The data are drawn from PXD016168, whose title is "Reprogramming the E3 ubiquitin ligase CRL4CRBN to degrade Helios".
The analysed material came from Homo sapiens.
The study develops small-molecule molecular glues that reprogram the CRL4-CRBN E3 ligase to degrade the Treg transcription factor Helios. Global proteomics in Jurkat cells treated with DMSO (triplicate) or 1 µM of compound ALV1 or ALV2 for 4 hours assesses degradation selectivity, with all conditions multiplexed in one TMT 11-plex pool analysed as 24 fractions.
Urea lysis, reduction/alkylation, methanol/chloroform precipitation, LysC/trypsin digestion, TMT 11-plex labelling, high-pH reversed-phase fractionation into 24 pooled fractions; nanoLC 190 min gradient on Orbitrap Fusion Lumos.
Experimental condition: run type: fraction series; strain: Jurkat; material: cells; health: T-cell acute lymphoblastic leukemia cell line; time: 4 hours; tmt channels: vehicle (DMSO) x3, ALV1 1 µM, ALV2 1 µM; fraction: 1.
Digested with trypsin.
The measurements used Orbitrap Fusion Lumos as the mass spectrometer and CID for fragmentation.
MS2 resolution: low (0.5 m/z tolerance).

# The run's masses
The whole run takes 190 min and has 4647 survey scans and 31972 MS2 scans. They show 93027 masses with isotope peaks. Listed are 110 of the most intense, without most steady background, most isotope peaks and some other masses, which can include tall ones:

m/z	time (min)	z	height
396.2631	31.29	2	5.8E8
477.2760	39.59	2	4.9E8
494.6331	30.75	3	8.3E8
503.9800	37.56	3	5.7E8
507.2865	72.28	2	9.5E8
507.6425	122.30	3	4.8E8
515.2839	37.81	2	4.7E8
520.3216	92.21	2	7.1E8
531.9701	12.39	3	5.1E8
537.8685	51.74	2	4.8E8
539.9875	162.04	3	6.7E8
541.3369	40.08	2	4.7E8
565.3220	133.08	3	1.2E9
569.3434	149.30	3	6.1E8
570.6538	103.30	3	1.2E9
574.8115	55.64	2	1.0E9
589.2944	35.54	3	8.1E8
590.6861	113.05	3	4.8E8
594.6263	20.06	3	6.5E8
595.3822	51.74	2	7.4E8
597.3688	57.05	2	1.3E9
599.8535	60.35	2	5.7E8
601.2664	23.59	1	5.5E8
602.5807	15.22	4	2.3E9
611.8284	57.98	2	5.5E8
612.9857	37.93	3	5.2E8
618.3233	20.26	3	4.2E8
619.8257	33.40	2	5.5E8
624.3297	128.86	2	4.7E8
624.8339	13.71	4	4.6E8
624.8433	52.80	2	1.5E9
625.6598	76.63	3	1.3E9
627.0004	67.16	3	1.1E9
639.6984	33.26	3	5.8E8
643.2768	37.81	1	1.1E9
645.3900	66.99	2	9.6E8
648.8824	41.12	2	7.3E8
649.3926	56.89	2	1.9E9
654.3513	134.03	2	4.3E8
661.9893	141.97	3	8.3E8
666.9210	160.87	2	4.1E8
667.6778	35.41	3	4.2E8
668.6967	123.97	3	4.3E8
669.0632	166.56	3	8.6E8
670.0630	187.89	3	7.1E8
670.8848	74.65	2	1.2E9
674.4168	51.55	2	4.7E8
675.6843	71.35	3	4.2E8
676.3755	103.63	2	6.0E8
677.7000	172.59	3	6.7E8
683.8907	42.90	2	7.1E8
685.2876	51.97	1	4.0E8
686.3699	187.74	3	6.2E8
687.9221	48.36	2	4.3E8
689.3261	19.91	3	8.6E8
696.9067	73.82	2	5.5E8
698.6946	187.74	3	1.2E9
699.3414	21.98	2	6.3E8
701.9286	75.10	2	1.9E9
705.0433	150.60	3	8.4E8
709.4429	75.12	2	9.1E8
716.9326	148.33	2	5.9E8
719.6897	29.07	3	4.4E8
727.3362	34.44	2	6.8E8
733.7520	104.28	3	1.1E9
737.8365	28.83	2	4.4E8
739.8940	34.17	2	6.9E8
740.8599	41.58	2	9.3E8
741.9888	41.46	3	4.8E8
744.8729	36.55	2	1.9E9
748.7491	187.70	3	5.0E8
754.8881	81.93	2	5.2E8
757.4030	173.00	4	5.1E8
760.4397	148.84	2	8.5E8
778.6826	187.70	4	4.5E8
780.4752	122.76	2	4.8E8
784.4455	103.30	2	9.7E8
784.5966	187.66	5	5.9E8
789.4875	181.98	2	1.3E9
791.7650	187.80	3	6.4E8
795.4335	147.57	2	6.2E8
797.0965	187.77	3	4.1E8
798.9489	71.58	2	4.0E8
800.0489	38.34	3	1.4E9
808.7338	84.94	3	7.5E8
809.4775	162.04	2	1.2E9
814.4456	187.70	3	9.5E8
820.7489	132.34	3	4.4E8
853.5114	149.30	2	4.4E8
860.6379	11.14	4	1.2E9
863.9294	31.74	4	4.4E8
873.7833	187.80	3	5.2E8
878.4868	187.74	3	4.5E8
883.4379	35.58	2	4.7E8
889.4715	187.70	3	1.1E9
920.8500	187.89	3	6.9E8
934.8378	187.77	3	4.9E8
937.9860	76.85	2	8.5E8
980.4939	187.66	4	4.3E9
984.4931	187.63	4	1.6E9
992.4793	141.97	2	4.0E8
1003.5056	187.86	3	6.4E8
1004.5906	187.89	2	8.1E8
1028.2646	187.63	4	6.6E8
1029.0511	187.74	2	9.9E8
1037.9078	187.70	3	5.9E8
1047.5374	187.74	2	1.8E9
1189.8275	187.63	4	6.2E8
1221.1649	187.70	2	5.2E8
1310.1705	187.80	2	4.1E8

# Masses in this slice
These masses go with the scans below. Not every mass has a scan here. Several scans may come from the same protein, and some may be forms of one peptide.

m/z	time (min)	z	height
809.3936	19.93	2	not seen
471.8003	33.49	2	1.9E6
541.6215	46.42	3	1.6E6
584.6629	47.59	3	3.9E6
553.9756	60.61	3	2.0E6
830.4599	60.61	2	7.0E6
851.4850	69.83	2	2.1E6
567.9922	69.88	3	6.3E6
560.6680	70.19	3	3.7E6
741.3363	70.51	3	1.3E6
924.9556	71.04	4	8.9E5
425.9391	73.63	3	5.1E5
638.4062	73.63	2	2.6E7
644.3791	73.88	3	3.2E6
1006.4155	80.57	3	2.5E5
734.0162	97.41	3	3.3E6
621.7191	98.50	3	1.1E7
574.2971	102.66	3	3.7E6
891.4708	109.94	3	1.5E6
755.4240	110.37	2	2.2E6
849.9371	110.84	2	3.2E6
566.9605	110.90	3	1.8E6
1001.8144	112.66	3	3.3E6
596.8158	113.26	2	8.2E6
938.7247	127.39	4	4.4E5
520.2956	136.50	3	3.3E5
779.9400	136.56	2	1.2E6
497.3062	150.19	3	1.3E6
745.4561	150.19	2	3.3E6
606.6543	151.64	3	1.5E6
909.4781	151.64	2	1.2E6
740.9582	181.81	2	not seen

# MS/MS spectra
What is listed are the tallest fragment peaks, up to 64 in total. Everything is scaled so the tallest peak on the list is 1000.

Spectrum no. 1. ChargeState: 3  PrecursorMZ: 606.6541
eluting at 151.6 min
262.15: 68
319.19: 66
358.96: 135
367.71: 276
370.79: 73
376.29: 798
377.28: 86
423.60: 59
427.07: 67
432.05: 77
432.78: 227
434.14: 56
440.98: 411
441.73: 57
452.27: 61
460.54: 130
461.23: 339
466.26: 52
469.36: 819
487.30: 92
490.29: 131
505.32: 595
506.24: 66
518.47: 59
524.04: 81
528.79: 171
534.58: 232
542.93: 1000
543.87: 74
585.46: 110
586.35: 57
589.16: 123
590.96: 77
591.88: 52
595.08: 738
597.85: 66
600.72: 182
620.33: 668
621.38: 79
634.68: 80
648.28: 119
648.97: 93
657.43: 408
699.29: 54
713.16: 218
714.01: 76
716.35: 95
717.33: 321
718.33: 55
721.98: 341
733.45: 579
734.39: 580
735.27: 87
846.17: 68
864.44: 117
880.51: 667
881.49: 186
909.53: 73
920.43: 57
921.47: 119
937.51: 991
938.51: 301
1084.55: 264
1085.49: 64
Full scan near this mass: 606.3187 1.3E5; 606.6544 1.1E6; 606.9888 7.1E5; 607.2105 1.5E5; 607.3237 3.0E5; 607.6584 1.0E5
Assigned peaks: 376.29 y1 +K[TMT6plex]; 505.32 y2 +E; 620.33 y3 +D; 734.39 y4 +N; 490.29 b2 +[TMT6plex]-FI; 733.45 b4 +DQ; 880.51 b5 +F; 440.98 b5++; 937.51 b6 +G; 469.36 b6++; 1084.55 b7 +F; 542.93 b7++; 657.43 b9++ +ND; 721.98 b10++ +E; 487.30 y2-H2O; 717.33 y4-NH3; 864.44 y5-NH3; 921.47 y6-NH3; 590.96 b8-H2O++; 648.28 b9-H2O++; 716.35 b4-NH3 or y4-H2O; 600.72 parent-H2O+++; 506.24 y2 M+1; 621.38 y3 M+1; 718.33 y4-NH3 M+1; 735.27 y4 M+1
Peptide: [TMT6plex]-FIDQFGFNDEK[TMT6plex] - 99%
Protein: Serine/threonine-protein phosphatase 6 regulatory subunit 3 (PPP6R3, Q5H9R7)

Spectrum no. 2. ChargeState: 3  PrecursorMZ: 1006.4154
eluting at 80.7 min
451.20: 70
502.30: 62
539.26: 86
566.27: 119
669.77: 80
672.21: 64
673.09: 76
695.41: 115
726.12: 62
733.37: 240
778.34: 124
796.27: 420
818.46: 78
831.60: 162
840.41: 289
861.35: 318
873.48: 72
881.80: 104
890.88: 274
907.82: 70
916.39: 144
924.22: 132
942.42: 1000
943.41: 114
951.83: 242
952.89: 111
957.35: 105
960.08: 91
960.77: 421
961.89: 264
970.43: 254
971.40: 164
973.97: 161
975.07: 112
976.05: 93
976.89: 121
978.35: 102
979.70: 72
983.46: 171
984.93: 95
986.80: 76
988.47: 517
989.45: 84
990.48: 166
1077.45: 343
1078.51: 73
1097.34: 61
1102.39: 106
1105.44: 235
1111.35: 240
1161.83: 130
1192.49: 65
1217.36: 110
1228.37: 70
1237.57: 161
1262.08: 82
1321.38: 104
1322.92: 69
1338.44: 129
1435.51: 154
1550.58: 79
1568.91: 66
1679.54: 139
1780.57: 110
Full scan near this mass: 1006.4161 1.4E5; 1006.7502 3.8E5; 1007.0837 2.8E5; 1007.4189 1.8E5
Assigned peaks: 451.20 y3 +EM[Oxidation]R; 566.27 y4 +D; 695.41 y5 +E; 796.27 y6 +T; 1077.45 y9 +APL; 539.26 y9++; 1237.57 y10 +C[Carbamidomethyl]; 1338.44 y11 +T; 669.77 y11++; 957.35 y16++; 733.37 b4; 861.35 b5 +Q; 990.48 b6 +E; 1105.44 b7 +D; 1192.49 b8 +S; 1435.51 b10 +EN; 1550.58 b11 +D; 1679.54 b12 +E; 1780.57 b13 +T; 890.88 b13++; 1111.35 b17++; 1161.83 b18++ +T; 778.34 y6-H2O; 988.47 y8-H2O; 881.80 b13-H2O++; 1102.39 b17-H2O++; 989.45 y8-H2O M+1; 1078.51 y9 M+1
Peptide: [TMT6plex]-EMGWQEDSENDETC[Carbamidomethyl]APLTEDEM[Oxidation]R - 99%
Protein: Vasculin (GPBP1, Q86WP2)

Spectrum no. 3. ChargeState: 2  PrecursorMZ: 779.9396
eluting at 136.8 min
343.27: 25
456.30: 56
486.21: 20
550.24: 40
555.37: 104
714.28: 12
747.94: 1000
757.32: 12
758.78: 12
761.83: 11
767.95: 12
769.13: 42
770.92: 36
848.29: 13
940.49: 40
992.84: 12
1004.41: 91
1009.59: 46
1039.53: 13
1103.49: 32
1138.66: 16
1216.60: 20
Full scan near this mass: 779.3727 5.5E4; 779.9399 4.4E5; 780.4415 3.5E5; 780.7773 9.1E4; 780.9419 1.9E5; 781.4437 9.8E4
Assigned peaks: 550.24 y4; 1004.41 y8; 1103.49 y9 +V; 343.27 b1 +[TMT6plex]-L; 456.30 b2 +L; 555.37 b3 +V; 1009.59 b7; 1138.66 b8 +E; 770.92 parent-H2O++
Peptide: [TMT6plex]-LLVPEIDEVM[Oxidation]R - 99%
Protein: Small subunit processome component 20 homolog (UTP20, O75691)

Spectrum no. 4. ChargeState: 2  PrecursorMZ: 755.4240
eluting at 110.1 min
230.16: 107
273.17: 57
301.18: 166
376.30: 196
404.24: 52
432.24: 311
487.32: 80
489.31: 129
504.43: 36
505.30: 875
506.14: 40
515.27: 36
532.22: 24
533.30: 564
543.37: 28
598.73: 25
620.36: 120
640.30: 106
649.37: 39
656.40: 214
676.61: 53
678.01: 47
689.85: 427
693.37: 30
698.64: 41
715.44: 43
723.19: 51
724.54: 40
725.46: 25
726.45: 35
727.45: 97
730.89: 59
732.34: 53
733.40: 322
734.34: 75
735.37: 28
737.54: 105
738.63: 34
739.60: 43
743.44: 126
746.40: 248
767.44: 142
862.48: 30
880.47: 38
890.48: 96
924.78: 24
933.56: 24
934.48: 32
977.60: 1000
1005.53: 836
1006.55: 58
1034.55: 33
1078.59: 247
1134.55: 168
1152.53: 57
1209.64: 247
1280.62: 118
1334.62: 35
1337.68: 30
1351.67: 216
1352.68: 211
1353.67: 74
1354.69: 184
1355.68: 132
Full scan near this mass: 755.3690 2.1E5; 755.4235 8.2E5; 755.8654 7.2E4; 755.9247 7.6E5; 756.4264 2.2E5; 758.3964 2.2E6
Assigned peaks: 376.30 y1 +K[TMT6plex]; 620.36 y3 +DE; 767.44 y4 +F; 880.47 y5 +I; 977.60 y6 +P; 489.31 y6++; 1078.59 y7 +T; 1209.64 y8 +M; 301.18 b1 +[TMT6plex]-A; 432.24 b2 +M; 533.30 b3 +T; 743.44 b5 +PI; 890.48 b6 +F; 1005.53 b7 +D; 1134.55 b8 +E; 487.32 y2-H2O; 515.27 b3-H2O; 726.45 b5-NH3; 273.17 a1; 404.24 a2; 715.44 a5; 505.30 y2 or a3; 746.40 parent-H2O++; 1006.55 b7 M+1
Peptide: [TMT6plex]-AMTPIFDEK[TMT6plex] - 99%
Protein: Small subunit processome component 20 homolog (UTP20, O75691)

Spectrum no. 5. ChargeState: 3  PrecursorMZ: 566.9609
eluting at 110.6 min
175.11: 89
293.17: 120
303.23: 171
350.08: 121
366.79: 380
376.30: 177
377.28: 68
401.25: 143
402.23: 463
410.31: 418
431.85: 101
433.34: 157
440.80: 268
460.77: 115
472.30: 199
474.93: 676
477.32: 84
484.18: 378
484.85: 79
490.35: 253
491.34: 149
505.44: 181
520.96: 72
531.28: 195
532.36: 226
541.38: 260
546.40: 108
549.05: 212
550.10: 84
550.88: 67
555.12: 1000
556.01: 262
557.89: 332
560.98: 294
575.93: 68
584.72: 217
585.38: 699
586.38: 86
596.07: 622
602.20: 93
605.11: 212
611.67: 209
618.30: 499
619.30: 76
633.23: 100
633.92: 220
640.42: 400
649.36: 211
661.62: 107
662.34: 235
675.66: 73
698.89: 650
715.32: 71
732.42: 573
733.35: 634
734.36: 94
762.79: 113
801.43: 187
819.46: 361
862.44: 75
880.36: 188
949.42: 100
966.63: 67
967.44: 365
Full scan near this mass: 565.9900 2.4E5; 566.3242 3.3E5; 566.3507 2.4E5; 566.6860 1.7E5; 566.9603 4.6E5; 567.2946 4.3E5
Assigned peaks: 175.11 y1 +R; 303.23 y2 +Q; 402.23 y3 +V; 531.28 y4 +E; 618.30 y5 +S; 733.35 y6 +D; 880.36 y7 +F; 440.80 y7++; 967.44 y8 +S; 557.89 y9++ +F; 472.30 b2 +[TMT6plex]-QN; 585.38 b3 +L; 732.42 b4 +F; 819.46 b5 +S; 966.63 b6 +F; 541.38 b7++ +D; 584.72 b8++ +S; 649.36 b9++ +E; 698.89 b10++ +V; 762.79 b11++ +Q; 862.44 y7-H2O; 431.85 y7-H2O++; 662.34 y11-H2O++; 801.43 b5-H2O; 474.93 b6-H2O++; 532.36 b7-H2O++; 575.93 b8-H2O++; 640.42 b9-H2O++; 484.18 y8++ or b6++; 560.98 parent-H2O+++; 586.38 b3 M+1; 619.30 y5 M+1; 734.36 y6 M+1
Peptide: [TMT6plex]-QNLFSFDSEVQR - 99%
Protein: Dedicator of cytokinesis protein 11 (DOCK11, Q5JSL3)

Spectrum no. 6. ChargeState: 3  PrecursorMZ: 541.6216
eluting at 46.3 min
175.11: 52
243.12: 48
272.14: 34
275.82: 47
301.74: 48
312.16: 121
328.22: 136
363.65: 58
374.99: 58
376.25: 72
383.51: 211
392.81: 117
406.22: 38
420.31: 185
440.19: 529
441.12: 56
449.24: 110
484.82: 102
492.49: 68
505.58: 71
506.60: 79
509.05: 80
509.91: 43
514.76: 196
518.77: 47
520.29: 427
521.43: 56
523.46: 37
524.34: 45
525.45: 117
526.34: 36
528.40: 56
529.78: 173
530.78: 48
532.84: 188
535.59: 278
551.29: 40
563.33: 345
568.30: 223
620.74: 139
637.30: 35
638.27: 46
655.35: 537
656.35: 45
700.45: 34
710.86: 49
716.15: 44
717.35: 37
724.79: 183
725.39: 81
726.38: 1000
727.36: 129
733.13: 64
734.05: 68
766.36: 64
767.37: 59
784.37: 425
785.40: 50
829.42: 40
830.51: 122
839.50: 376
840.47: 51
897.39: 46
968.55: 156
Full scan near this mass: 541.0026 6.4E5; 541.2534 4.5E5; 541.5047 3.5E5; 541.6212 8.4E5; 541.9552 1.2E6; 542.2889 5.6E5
Assigned peaks: 175.11 y1 +R; 312.16 y2 +H; 440.19 y4 +GA; 568.30 y5 +Q; 655.35 y6 +S; 328.22 y6++; 784.37 y7 +E; 392.81 y7++; 897.39 y8 +I; 449.24 y8++; 563.33 b3 +[TMT6plex]-YVA; 726.38 b4 +Y; 839.50 b5 +I; 420.31 b5++; 968.55 b6 +E; 484.82 b6++; 528.40 b7++ +S; 620.74 b9++ +QG; 724.79 b11++ +AH; 551.29 y5-NH3; 637.30 y6-H2O; 638.27 y6-NH3; 766.36 y7-H2O; 535.59 parent-H2O+++; 441.12 y4 M+1; 727.36 b4 M+1; 785.40 y7 M+1; 840.47 b5 M+1
Peptide: [TMT6plex]-YVAYIESQGAHR - 99%
Protein: Lysine-specific demethylase 4B (KDM4B, O94953)

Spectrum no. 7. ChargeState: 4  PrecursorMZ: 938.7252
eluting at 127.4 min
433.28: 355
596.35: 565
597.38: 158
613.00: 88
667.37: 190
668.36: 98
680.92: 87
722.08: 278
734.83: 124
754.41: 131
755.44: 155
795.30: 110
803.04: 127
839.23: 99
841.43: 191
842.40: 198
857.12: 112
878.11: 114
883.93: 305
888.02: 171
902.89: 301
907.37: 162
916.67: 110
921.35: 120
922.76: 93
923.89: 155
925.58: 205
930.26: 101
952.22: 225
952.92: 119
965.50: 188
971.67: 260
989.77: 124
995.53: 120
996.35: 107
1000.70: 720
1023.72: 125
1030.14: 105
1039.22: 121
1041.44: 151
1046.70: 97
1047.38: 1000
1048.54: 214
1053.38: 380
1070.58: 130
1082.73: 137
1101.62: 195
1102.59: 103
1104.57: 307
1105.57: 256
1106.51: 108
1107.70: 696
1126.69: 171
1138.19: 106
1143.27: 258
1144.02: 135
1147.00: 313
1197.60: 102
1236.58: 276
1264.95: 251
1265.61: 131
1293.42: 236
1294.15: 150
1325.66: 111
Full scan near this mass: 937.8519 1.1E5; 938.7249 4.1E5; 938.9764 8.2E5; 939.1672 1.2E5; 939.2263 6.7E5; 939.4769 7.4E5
Assigned peaks: 433.28 y2 +GK[TMT6plex]; 596.35 y3 +Y; 667.37 y4 +A; 754.41 y5 +S; 841.43 y6 +S; 1070.58 y8 +TQ; 613.00 y10++ +GP; 803.04 y13++ +HWG; 888.02 y15++ +GL; 952.22 y17++ +GA; 995.53 y18++ +S; 1039.22 y19++ +S; 1082.73 y20++ +S; 1147.00 y22++ +GA; 902.89 y27+++; 1104.57 b8; 925.58 b17++; 1143.27 b22++; 1236.58 b23++ +W; 1264.95 b24++ +G; 1293.42 b25++ +G; 597.38 y3 M+1; 668.36 y4 M+1; 1105.57 b8 M+1
Peptide: [TMT6plex]-LQNYGELGPGTTGASSSGAGLHWGGPTQSSAYGK[TMT6plex] - 99%
Protein: Cyclin-dependent kinase 12 (CDK12, Q9NYV4)

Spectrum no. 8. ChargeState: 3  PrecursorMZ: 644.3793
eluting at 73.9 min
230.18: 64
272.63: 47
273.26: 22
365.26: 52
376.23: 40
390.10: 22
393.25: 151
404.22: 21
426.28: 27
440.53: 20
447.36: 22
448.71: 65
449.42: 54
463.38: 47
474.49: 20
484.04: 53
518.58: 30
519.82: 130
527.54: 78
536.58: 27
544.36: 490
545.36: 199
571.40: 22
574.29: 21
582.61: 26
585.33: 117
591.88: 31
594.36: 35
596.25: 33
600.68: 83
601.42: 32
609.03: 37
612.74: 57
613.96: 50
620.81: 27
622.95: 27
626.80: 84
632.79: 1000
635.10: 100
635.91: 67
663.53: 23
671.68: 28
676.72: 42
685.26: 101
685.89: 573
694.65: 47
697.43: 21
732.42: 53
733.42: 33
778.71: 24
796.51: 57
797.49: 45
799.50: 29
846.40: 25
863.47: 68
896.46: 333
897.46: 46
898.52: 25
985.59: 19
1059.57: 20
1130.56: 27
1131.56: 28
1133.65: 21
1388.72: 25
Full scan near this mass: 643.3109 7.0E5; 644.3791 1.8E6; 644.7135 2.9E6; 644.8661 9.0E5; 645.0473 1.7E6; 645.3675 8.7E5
Assigned peaks: 376.23 y1 +K[TMT6plex]; 447.36 y2 +A; 544.36 y3 +P; 732.42 y5 +ST; 474.49 y7++ +SQ; 596.25 b4; 697.43 b5 +T; 796.51 b6 +V; 449.42 b7++ +T; 600.68 b10++ +SSQ; 635.10 b11-H2O++; 685.26 b12-H2O++; 545.36 y3 M+1
Peptide: [TMT6plex]-PGLVTVTSSQSTPAK[TMT6plex] - 90%
Protein: Denticleless protein homolog (DTL, Q9NZJ0)

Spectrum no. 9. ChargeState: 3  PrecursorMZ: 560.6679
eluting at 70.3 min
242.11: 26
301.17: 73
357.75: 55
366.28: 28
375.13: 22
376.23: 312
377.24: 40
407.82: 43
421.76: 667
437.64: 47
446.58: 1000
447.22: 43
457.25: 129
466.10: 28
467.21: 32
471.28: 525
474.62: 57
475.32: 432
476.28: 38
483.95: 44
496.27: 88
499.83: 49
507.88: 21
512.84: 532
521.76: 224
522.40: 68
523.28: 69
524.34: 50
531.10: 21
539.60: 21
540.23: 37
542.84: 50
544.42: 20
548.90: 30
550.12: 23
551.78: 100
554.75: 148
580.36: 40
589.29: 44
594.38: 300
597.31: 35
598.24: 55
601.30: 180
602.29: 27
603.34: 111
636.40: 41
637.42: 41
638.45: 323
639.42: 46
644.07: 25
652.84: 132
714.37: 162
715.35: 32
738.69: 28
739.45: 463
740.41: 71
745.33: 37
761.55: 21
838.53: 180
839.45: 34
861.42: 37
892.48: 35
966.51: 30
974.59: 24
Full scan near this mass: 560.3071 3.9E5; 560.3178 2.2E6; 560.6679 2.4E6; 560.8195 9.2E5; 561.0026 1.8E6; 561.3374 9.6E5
Assigned peaks: 376.23 y1 +K[TMT6plex]; 475.32 y2 +V; 638.45 y3 +Y; 739.45 y4 +T; 838.53 y5 +V; 966.51 y6 +Q; 483.95 y6++; 601.30 b3 +[TMT6plex]-YAH; 714.37 b4 +I; 421.76 b5++ +Q; 471.28 b6++ +V; 521.76 b7++ +T; 603.34 b8++ +Y; 652.84 b9++ +V; 457.25 y2-H2O; 512.84 b7-H2O++; 594.38 b8-H2O++; 554.75 parent-H2O+++; 377.24 y1 M+1; 476.28 y2 M+1; 602.29 b3 M+1; 639.42 y3 M+1; 715.35 b4 M+1; 740.41 y4 M+1; 839.45 y5 M+1
Peptide: [TMT6plex]-YAHIQVTYVK[TMT6plex] - 99%
Protein: Dedicator of cytokinesis protein 11 (DOCK11, Q5JSL3)

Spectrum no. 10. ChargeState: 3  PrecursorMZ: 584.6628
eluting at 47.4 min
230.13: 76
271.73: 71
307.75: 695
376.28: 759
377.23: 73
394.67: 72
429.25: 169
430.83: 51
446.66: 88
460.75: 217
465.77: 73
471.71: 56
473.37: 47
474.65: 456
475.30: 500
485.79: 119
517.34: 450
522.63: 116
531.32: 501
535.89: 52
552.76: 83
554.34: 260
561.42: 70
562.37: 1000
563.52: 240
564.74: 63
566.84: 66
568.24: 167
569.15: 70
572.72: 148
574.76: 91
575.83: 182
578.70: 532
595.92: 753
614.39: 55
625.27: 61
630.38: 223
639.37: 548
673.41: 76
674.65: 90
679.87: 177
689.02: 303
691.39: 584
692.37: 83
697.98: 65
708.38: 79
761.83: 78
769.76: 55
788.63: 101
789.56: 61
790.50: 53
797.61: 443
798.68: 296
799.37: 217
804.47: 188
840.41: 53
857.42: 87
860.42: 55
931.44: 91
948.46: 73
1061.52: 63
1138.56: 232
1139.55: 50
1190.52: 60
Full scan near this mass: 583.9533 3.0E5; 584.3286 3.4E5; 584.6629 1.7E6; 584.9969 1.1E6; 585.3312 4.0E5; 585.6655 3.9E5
Assigned peaks: 376.28 y1 +K[TMT6plex]; 475.30 y2 +V; 562.37 y3 +S; 691.39 y4 +E; 804.47 y5 +L; 1138.56 y8 +SSC[Carbamidomethyl]; 614.39 b3 +[TMT6plex]-RLD; 307.75 b3++; 394.67 b5++ +SS; 948.46 b6 +C[Carbamidomethyl]; 474.65 b6++; 1061.52 b7 +L; 531.32 b7++; 1190.52 b8 +E; 595.92 b8++; 639.37 b9++ +S; 689.02 b10++ +V; 931.44 b6-NH3; 465.77 b6-H2O++; 630.38 b9-H2O++; 679.87 b10-H2O++; 578.70 parent-H2O+++; 377.23 y1 M+1; 563.52 y3 M+1; 692.37 y4 M+1; 1139.55 y8 M+1
Peptide: [TMT6plex]-RLDSSC[Carbamidomethyl]LESVK[TMT6plex] - 99%
Protein: Denticleless protein homolog (DTL, Q9NZJ0)

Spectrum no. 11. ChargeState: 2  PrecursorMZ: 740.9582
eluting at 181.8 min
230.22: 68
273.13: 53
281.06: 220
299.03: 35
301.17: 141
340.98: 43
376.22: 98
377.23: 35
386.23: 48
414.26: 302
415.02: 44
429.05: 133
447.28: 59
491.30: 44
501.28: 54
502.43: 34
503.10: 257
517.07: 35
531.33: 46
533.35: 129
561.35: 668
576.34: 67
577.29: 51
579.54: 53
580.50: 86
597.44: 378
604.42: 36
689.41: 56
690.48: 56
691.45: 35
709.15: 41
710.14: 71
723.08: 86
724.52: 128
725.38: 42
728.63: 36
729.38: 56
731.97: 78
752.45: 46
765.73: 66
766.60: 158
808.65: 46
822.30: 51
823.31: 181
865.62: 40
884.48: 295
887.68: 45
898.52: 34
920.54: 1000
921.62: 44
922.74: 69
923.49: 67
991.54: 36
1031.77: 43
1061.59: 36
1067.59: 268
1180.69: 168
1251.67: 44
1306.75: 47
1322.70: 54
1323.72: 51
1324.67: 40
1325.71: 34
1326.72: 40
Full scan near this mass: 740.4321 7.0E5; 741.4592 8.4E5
Assigned peaks: 597.44 y5; 823.31 y7 +PE; 920.54 y8 +P; 1067.59 y9 +F; 1180.69 y10 +L; 301.17 b1 +[TMT6plex]-A; 414.26 b2 +L; 561.35 b3 +F; 884.48 b6 +PPE; 1306.75 b10; 273.13 a1; 386.23 a2; 533.35 a3; 731.97 parent-H2O++; 921.62 y8 M+1
Peptide: [TMT6plex]-ALFPPEPLVLR - 99%
Protein: Patatin-like phospholipase domain-containing protein 2 (PNPLA2, Q96AD5)

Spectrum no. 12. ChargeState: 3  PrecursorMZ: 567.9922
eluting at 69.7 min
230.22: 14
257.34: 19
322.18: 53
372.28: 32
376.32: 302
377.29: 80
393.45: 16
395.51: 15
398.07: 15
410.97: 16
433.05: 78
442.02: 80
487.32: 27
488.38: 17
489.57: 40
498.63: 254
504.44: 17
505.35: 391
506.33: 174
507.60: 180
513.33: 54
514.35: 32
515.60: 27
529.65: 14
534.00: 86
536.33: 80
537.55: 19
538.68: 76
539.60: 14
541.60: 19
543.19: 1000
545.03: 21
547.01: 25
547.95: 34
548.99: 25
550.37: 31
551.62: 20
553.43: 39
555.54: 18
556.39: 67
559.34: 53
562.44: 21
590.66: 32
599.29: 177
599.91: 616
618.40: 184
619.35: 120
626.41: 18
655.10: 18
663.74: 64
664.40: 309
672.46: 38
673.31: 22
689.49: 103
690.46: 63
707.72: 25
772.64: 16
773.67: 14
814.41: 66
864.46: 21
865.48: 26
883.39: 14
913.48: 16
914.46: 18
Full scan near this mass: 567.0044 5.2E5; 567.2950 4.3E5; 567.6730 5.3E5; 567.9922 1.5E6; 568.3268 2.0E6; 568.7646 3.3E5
Assigned peaks: 376.32 y1 +K[TMT6plex]; 505.35 y2 +E; 618.40 y3 +I; 689.49 y4 +A; 372.28 b2 +[TMT6plex]-AA; 442.02 b8++; 507.60 b9++ +M; 543.19 b10++ +A; 599.29 b11++ +I; 487.32 y2-H2O; 672.46 y4-NH3; 864.46 b8-H2O; 498.63 b9-H2O++; 534.00 b10-H2O++; 377.29 y1 M+1; 506.33 y2 M+1
Peptide: [TMT6plex]-AAPPTAGSMAIEK[TMT6plex] - 99%
Protein: Small subunit processome component 20 homolog (UTP20, O75691)

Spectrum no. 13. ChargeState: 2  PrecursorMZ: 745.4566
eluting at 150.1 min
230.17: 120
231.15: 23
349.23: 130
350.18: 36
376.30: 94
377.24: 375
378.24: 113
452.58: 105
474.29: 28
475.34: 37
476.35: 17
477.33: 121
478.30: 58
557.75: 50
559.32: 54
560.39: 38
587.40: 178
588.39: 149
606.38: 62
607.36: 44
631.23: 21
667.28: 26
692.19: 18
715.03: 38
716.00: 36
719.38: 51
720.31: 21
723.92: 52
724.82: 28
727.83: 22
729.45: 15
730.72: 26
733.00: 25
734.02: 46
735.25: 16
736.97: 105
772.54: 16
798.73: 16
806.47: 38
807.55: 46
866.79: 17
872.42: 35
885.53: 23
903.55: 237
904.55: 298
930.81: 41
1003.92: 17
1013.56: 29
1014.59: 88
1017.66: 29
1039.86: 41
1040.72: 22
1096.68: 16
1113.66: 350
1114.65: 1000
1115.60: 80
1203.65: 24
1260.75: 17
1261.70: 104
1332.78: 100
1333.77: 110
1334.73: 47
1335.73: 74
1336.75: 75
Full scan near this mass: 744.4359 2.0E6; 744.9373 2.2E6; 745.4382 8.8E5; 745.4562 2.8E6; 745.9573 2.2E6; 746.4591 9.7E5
Assigned peaks: 376.30 y1 +K[TMT6plex]; 477.33 y2 +T; 606.38 y3 +E; 719.38 y4 +I; 806.47 y5 +S; 903.55 y6 +P; 452.58 y6++; 1113.66 y8 +PL; 377.24 b1 +[TMT6plex]-F; 474.29 b2 +P; 587.40 b3 +L; 1013.56 b7; 1114.65 b8 +T; 885.53 y6-H2O; 349.23 a1; 559.32 a3; 378.24 b1 M+1; 720.31 y4 M+1; 1115.60 b8 M+1
Peptide: [TMT6plex]-FPLPSIETK[TMT6plex] - 99%
Protein: Small subunit processome component 20 homolog (UTP20, O75691)

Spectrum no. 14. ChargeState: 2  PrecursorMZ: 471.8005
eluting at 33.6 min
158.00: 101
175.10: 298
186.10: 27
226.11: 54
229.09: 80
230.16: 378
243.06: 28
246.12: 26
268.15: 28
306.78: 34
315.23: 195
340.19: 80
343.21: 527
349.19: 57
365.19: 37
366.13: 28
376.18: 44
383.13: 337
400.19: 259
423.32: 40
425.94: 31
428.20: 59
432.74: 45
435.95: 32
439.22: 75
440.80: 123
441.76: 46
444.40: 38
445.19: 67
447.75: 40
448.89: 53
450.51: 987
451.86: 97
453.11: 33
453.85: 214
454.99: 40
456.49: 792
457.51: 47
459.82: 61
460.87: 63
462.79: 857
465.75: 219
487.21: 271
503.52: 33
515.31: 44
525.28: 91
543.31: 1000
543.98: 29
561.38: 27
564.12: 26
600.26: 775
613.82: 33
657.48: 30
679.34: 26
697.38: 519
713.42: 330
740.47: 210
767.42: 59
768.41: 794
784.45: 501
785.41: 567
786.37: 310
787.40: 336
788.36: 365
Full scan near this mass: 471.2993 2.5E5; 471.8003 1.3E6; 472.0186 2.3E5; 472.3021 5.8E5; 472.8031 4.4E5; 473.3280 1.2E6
Assigned peaks: 175.10 y1 +R; 246.12 y2 +A; 400.19 y4 +PG; 487.21 y5 +S; 600.26 y6 +L; 343.21 b1 +[TMT6plex]-L; 543.31 b3 +LS; 697.38 b5 +PG; 768.41 b6 +A; 158.00 y1-NH3; 229.09 y2-NH3; 525.28 b3-H2O; 679.34 b5-H2O; 315.23 a1; 428.20 a2; 515.31 a3; 740.47 a6; 462.79 parent-H2O++
Peptide: [TMT6plex]-LLSPGAR - 65% or something unlisted - 35%
Protein: Catechol O-methyltransferase (COMT, P21964), if the peptide is right

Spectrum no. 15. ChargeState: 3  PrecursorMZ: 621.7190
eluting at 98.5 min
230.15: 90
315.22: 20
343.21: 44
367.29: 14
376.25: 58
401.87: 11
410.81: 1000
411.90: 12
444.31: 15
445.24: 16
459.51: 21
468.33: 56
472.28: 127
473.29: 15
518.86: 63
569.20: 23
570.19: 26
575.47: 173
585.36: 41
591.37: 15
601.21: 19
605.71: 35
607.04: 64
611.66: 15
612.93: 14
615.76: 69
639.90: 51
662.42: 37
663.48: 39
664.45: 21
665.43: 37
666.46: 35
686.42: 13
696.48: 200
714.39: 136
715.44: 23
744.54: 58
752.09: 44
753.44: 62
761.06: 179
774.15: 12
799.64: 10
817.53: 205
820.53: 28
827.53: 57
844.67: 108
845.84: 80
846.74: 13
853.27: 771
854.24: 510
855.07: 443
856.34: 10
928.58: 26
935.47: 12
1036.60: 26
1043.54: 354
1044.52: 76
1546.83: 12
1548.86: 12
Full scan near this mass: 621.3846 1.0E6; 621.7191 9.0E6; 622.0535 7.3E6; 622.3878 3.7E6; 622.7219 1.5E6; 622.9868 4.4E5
Assigned peaks: 376.25 y1 +K[TMT6plex]; 820.53 y3 +SK[TMT6plex]; 410.81 y3++; 468.33 y4++ +D; 1036.60 y5 +T; 518.86 y5++; 575.47 y6++ +I; 639.90 y7++ +E; 761.06 y9++ +EL; 343.21 b1 +[TMT6plex]-L; 472.28 b2 +E; 585.36 b3 +L; 714.39 b4 +E; 827.53 b5 +I; 928.58 b6 +T; 1043.54 b7 +D; 744.54 b9++ +SK[TMT6plex]; 752.09 y9-H2O++; 696.48 y8++ or b4-H2O; 615.76 parent-H2O+++; 473.29 b2 M+1; 1044.52 b7 M+1
Peptide: [TMT6plex]-LELEITDSK[TMT6plex]K[TMT6plex] - 99%
Protein: General vesicular transport factor p115 (USO1, O60763)

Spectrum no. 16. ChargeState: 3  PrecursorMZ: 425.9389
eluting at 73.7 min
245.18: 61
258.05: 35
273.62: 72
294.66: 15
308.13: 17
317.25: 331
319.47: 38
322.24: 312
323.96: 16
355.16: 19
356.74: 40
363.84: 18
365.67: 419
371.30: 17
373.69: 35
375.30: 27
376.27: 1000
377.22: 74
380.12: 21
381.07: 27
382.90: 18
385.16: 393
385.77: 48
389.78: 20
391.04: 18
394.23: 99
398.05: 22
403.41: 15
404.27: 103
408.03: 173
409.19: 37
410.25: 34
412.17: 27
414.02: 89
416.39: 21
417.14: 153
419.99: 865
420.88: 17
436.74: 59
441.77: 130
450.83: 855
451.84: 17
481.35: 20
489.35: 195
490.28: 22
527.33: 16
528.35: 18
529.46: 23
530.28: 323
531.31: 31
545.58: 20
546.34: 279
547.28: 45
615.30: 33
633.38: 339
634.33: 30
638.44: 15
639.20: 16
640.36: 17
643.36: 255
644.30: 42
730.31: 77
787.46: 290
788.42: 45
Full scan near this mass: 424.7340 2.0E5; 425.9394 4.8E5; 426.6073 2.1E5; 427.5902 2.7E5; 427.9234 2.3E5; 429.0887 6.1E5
Assigned peaks: 376.27 y1 +K[TMT6plex]; 489.35 y2 +I; 245.18 y2++; 546.34 y3 +G; 273.62 y3++; 633.38 y4 +S; 373.69 y5++ +L; 530.28 b3 +[TMT6plex]-SNV; 643.36 b4 +L; 322.24 b4++; 730.31 b5 +S; 365.67 b5++; 787.46 b6 +G; 394.23 b6++; 450.83 b7++ +I; 385.16 b6-H2O++; 441.77 b7-H2O++; 317.25 y4++ or b1; 419.99 parent-H2O+++; 377.22 y1 M+1; 490.28 y2 M+1; 531.31 b3 M+1; 547.28 y3 M+1; 634.33 y4 M+1; 644.30 b4 M+1; 788.42 b6 M+1
Peptide: [TMT6plex]-SNVLSGIK[TMT6plex] - 98%
Protein: Chromodomain-helicase-DNA-binding protein 1-like (CHD1L, Q86WJ1)

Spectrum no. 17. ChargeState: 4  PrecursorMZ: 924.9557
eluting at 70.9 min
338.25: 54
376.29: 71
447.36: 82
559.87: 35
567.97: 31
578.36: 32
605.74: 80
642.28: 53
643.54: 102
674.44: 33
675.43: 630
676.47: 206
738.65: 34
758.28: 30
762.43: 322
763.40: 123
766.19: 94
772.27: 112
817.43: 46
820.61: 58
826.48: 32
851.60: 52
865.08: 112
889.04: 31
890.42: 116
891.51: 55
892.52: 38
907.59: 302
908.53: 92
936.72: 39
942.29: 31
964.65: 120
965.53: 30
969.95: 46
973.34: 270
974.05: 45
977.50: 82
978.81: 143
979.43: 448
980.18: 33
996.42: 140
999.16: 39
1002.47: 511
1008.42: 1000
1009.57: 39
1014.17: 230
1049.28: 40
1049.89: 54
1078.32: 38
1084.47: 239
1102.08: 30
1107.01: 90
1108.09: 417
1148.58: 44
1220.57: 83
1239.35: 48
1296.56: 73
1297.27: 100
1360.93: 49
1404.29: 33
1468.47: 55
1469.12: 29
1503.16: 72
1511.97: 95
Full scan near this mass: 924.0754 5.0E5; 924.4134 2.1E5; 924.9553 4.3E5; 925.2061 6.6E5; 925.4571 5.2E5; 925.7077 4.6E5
Assigned peaks: 447.36 y2 +AK[TMT6plex]; 578.36 y3 +M; 675.43 y4 +P; 338.25 y4++; 762.43 y5 +S; 890.42 y6 +Q; 977.50 y7 +S; 1220.57 y9 +DQ; 942.29 y15++; 642.28 b4; 559.87 b8++; 851.60 b13++; 605.74 b14+++ +I; 964.65 b15++ +L; 643.54 b15+++; 1014.17 b16++ +V; 1107.01 b18++ +AD; 772.27 b19+++ +T; 1239.35 b20++ +Y; 1296.56 b21++ +D; 865.08 b21+++; 1360.93 b22++ +Q; 1404.29 b23++ +S; 1468.47 b24++ +Q; 979.43 b24+++; 1511.97 b25++ +S; 1008.42 b25+++; 1084.47 b27+++ +PM; 1108.09 b28+++ +A; 1148.58 b19-H2O++; 907.59 b22+++ or b14++; 676.47 y4 M+1; 763.40 y5 M+1; 891.51 y6 M+1
Peptide: [TMT6plex]-SSTHPQHNPNENEILVADTYDQSQSPMAK[TMT6plex] - 99%
Protein: DNA endonuclease RBBP8 (RBBP8, Q99708)

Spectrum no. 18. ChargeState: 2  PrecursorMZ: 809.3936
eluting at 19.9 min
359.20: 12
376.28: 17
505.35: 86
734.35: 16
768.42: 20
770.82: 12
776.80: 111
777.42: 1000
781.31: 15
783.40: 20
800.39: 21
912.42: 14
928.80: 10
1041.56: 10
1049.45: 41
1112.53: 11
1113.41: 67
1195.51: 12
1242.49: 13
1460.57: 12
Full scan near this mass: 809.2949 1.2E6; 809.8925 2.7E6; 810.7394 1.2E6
Assigned peaks: 376.28 y1 +K[TMT6plex]; 505.35 y2 +E; 783.40 y4 +YD; 1112.53 y7 +AEE; 1113.41 b7; 800.39 parent-H2O++
Peptide: [TMT6plex]-EM[Oxidation]AEEYDEK[TMT6plex] - 90%
Protein: Protein DPCD (DPCD, Q9BVM2)

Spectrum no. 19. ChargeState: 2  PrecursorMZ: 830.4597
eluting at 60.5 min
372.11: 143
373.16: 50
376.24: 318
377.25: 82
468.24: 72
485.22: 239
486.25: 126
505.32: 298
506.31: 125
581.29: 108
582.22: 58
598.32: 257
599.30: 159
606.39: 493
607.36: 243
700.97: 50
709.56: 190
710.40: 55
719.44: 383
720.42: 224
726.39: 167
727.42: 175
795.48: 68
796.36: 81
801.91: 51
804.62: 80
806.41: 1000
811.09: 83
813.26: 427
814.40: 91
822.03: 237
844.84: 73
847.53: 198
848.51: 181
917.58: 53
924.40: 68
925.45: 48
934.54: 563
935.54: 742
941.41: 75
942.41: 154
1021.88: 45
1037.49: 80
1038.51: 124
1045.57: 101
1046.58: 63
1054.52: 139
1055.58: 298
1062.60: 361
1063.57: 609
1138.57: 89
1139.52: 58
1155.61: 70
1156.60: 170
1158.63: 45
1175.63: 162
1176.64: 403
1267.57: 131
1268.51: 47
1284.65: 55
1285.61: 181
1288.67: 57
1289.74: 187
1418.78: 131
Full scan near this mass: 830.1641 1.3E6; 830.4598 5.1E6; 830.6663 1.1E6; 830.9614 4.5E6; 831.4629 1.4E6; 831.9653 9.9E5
Assigned peaks: 376.24 y1 +K[TMT6plex]; 505.32 y2 +E; 606.39 y3 +T; 719.44 y4 +L; 847.53 y5 +Q; 934.54 y6 +S; 1062.60 y7 +Q; 1175.63 y8 +L; 1288.67 y9 +L; 709.56 y10++ +E; 372.11 b3 +NQE; 485.22 b4 +L; 598.32 b5 +L; 726.39 b6 +Q; 813.26 b7 +S; 941.41 b8 +Q; 1054.52 b9 +L; 1155.61 b10 +T; 1284.65 b11 +E; 917.58 y6-NH3; 1045.57 y7-NH3; 1158.63 y8-NH3; 468.24 b4-NH3; 581.29 b5-NH3; 795.48 b7-H2O; 796.36 b7-NH3; 924.40 b8-NH3; 1037.49 b9-NH3; 1138.57 b10-NH3; 1267.57 b11-NH3; 373.16 b3 M+1; 377.25 y1 M+1; 506.31 y2 M+1; 607.36 y3 M+1; 720.42 y4 M+1; 814.40 b7 M+1; 925.45 b8-NH3 M+1; 1046.58 y7-NH3 M+1; 1139.52 b10-NH3 M+1; 1268.51 b11-NH3 M+1
Peptide: NQELLQSQLTEK[TMT6plex] - 99%
Protein: General vesicular transport factor p115 (USO1, O60763)

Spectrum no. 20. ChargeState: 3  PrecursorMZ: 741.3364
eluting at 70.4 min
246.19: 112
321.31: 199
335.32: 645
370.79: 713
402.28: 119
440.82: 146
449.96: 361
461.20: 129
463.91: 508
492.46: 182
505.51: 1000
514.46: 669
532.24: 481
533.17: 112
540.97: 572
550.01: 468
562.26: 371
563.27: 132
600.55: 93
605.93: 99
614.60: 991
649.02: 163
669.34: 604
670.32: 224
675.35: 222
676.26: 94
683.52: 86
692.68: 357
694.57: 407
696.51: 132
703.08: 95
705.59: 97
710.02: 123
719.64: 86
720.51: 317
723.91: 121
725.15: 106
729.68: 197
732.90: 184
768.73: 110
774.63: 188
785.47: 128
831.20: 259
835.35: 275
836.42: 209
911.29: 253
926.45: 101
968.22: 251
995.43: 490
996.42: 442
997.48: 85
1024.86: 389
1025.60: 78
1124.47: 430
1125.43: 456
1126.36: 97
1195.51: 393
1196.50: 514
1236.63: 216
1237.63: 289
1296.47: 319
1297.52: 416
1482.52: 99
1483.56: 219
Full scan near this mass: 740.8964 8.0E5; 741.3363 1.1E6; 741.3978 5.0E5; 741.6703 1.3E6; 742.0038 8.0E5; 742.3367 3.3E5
Assigned peaks: 402.28 y3 +NLR; 562.26 y4 +C[Carbamidomethyl]; 675.35 y5 +L; 835.35 y6 +C[Carbamidomethyl]; 995.43 y7 +C[Carbamidomethyl]; 1124.47 y8 +E; 1195.51 y9 +A; 1296.47 y10 +T; 649.02 y10++; 1482.52 y11 +W; 461.20 b2 +[TMT6plex]-C[Carbamidomethyl]A; 532.24 b3 +A; 669.34 b4 +H; 335.32 b4++; 370.79 b5++ +A; 926.45 b6 +W; 463.91 b6++; 514.46 b7++ +T; 550.01 b8++ +A; 614.60 b9++ +E; 694.57 b10++ +C[Carbamidomethyl]; 774.63 b11++ +C[Carbamidomethyl]; 831.20 b12++ +L; 911.29 b13++ +C[Carbamidomethyl]; 968.22 b14++ +N; 1024.86 b15++ +L; 732.90 y11-H2O++; 540.97 b8-H2O++; 533.17 b3 M+1; 563.27 y4 M+1; 670.32 b4 M+1; 676.26 y5 M+1
Peptide: [TMT6plex]-C[Carbamidomethyl]AAHAWTAEC[Carbamidomethyl]C[Carbamidomethyl]LC[Carbamidomethyl]NLR - 99%
Protein: Lysine-specific demethylase 4B (KDM4B, O94953)

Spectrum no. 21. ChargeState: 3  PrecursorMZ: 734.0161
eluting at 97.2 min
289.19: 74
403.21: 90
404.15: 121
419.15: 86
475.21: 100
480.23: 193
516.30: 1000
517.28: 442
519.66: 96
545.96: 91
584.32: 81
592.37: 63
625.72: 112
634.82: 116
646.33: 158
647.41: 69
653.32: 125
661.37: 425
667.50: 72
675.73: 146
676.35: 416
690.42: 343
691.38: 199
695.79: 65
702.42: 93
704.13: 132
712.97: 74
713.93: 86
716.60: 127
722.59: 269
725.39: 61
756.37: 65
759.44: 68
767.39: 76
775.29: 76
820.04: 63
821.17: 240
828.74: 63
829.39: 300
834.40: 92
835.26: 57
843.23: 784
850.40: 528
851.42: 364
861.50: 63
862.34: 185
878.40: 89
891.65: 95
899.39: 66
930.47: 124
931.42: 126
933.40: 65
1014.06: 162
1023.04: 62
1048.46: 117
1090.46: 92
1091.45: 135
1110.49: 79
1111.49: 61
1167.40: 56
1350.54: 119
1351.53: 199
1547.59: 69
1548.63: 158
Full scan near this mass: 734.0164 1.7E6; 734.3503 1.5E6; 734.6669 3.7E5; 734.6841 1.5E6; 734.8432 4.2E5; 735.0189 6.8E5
Assigned peaks: 419.15 y3 +PFR; 516.30 y4 +P; 653.32 y5 +H; 767.39 y6 +N; 930.47 y7 +Y; 1090.46 y8 +C[Carbamidomethyl]; 545.96 y8++; 1350.54 y10 +PY; 675.73 y10++; 480.23 b2 +[TMT6plex]-SY; 690.42 b4 +PL; 850.40 b5 +C[Carbamidomethyl]; 1110.49 b7 +PY; 1547.59 b10 +C[Carbamidomethyl]YN; 843.23 b11++ +H; 891.65 b12++ +P; 933.40 y14-H2O++; 289.19 a1; 931.42 b13-NH3++ or b13-H2O++; 517.28 y4 M+1; 691.38 b4 M+1; 851.42 b5 M+1; 1111.49 b7 M+1
Peptide: [TMT6plex]-SYPLC[Carbamidomethyl]PYC[Carbamidomethyl]YNHPPFR - 99%
Protein: DNA topoisomerase 3-beta-1 (TOP3B, O95985)

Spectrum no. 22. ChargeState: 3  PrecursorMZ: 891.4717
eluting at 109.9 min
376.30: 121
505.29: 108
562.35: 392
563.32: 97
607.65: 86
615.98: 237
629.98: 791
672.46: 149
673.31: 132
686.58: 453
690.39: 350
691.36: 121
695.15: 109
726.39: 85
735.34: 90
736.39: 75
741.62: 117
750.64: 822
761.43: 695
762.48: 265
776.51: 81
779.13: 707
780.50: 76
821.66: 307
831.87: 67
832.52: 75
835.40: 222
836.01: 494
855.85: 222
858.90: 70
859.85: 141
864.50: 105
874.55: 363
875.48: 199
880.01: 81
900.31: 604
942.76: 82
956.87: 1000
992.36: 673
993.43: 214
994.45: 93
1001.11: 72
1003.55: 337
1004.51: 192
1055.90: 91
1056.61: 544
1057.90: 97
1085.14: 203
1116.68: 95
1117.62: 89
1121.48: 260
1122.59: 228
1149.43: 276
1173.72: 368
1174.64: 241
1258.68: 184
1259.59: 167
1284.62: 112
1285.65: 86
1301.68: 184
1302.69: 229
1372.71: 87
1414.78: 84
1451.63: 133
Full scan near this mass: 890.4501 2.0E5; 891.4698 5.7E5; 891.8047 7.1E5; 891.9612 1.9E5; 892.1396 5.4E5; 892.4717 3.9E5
Assigned peaks: 376.30 y1 +K[TMT6plex]; 505.29 y2 +E; 562.35 y3 +G; 690.39 y4 +Q; 761.43 y5 +A; 874.55 y6 +I; 1003.55 y7 +E; 1116.68 y8 +L; 1173.72 y9 +G; 1301.68 y10 +Q; 1414.78 y11 +L; 776.51 y12++ +H; 735.34 b4; 864.50 b5 +E; 1121.48 b7 +EQ; 1258.68 b8 +H; 629.98 b8++; 686.58 b9++ +L; 750.64 b10++ +Q; 779.13 b11++ +G; 835.40 b12++ +L; 900.31 b13++ +E; 956.87 b14++ +I; 992.36 b15++ +A; 1055.90 b16++ +Q; 1149.43 b18++ +GE; 672.46 y4-H2O; 563.32 y3 M+1; 691.36 y4 M+1; 762.48 y5 M+1; 875.48 y6 M+1; 1004.51 y7 M+1; 1122.59 b7 M+1; 1174.64 y9 M+1; 1259.59 b8 M+1
Peptide: [TMT6plex]-TFQEEEQHLQGLEIAQGEK[TMT6plex] - 99%
Protein: E3 ubiquitin-protein ligase RNF8 (RNF8, O76064)

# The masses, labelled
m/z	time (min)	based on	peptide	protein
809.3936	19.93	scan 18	[TMT6plex]-EM[Oxidation]AEEYDEK[TMT6plex]	DPCD
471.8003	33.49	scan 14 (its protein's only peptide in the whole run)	[TMT6plex]-LLSPGAR (uncertain)	COMT, if the peptide is right (rests on one peptide)
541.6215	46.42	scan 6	[TMT6plex]-YVAYIESQGAHR	KDM4B
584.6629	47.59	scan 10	[TMT6plex]-RLDSSC[Carbamidomethyl]LESVK[TMT6plex]	DTL
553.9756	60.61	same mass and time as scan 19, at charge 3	NQELLQSQLTEK[TMT6plex]	USO1
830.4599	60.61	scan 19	NQELLQSQLTEK[TMT6plex]	USO1
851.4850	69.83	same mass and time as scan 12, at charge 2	[TMT6plex]-AAPPTAGSMAIEK[TMT6plex]	UTP20
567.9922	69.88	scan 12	[TMT6plex]-AAPPTAGSMAIEK[TMT6plex]	UTP20
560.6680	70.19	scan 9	[TMT6plex]-YAHIQVTYVK[TMT6plex]	DOCK11
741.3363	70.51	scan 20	[TMT6plex]-C[Carbamidomethyl]AAHAWTAEC[Carbamidomethyl]C[Carbamidomethyl]LC[Carbamidomethyl]NLR	KDM4B
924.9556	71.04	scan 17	[TMT6plex]-SSTHPQHNPNENEILVADTYDQSQSPMAK[TMT6plex]	RBBP8
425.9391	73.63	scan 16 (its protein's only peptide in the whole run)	[TMT6plex]-SNVLSGIK[TMT6plex]	CHD1L (rests on one peptide)
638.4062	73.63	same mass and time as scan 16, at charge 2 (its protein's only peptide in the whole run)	[TMT6plex]-SNVLSGIK[TMT6plex]	CHD1L (rests on one peptide)
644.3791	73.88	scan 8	[TMT6plex]-PGLVTVTSSQSTPAK[TMT6plex]	DTL
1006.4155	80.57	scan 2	[TMT6plex]-EMGWQEDSENDETC[Carbamidomethyl]APLTEDEM[Oxidation]R	GPBP1
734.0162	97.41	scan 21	[TMT6plex]-SYPLC[Carbamidomethyl]PYC[Carbamidomethyl]YNHPPFR	TOP3B
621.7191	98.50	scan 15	[TMT6plex]-LELEITDSK[TMT6plex]K[TMT6plex]	USO1
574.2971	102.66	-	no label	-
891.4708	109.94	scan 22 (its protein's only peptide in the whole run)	[TMT6plex]-TFQEEEQHLQGLEIAQGEK[TMT6plex]	RNF8 (rests on one peptide)
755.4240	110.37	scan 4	[TMT6plex]-AMTPIFDEK[TMT6plex]	UTP20
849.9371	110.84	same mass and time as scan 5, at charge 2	[TMT6plex]-QNLFSFDSEVQR	DOCK11
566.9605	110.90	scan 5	[TMT6plex]-QNLFSFDSEVQR	DOCK11
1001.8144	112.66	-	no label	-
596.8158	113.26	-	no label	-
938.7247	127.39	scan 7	[TMT6plex]-LQNYGELGPGTTGASSSGAGLHWGGPTQSSAYGK[TMT6plex]	CDK12
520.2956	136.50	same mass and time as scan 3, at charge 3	[TMT6plex]-LLVPEIDEVM[Oxidation]R	UTP20
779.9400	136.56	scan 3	[TMT6plex]-LLVPEIDEVM[Oxidation]R	UTP20
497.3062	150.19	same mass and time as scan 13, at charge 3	[TMT6plex]-FPLPSIETK[TMT6plex]	UTP20
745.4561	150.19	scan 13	[TMT6plex]-FPLPSIETK[TMT6plex]	UTP20
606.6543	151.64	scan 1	[TMT6plex]-FIDQFGFNDEK[TMT6plex]	PPP6R3
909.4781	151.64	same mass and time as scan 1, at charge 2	[TMT6plex]-FIDQFGFNDEK[TMT6plex]	PPP6R3
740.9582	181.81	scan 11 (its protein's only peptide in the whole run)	[TMT6plex]-ALFPPEPLVLR	PNPLA2 (rests on one peptide)

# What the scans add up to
- Scans 3, 4, 12 and 13: 4 peptides of Small subunit processome component 20 homolog (UTP20, O75691). These scans cover residues 454-466, 1617-1625, 2143-2151 and 2236-2246 of its 2785 residues.
- Scans 5 and 9: 2 peptides of Dedicator of cytokinesis protein 11 (DOCK11, Q5JSL3). These scans cover residues 335-346 and 1830-1839 of its 2073 residues.
- Scans 6 and 20: 2 peptides of Lysine-specific demethylase 4B (KDM4B, O94953). These scans cover residues 31-42 and 788-803 of its 1096 residues.
- Scans 8 and 10: 2 peptides of Denticleless protein homolog (DTL, Q9NZJ0). These scans cover residues 418-432 and 554-564 of its 730 residues.
- Scans 15 and 19: 2 peptides of General vesicular transport factor p115 (USO1, O60763). These scans cover residues 745-756 and 895-904 of its 962 residues.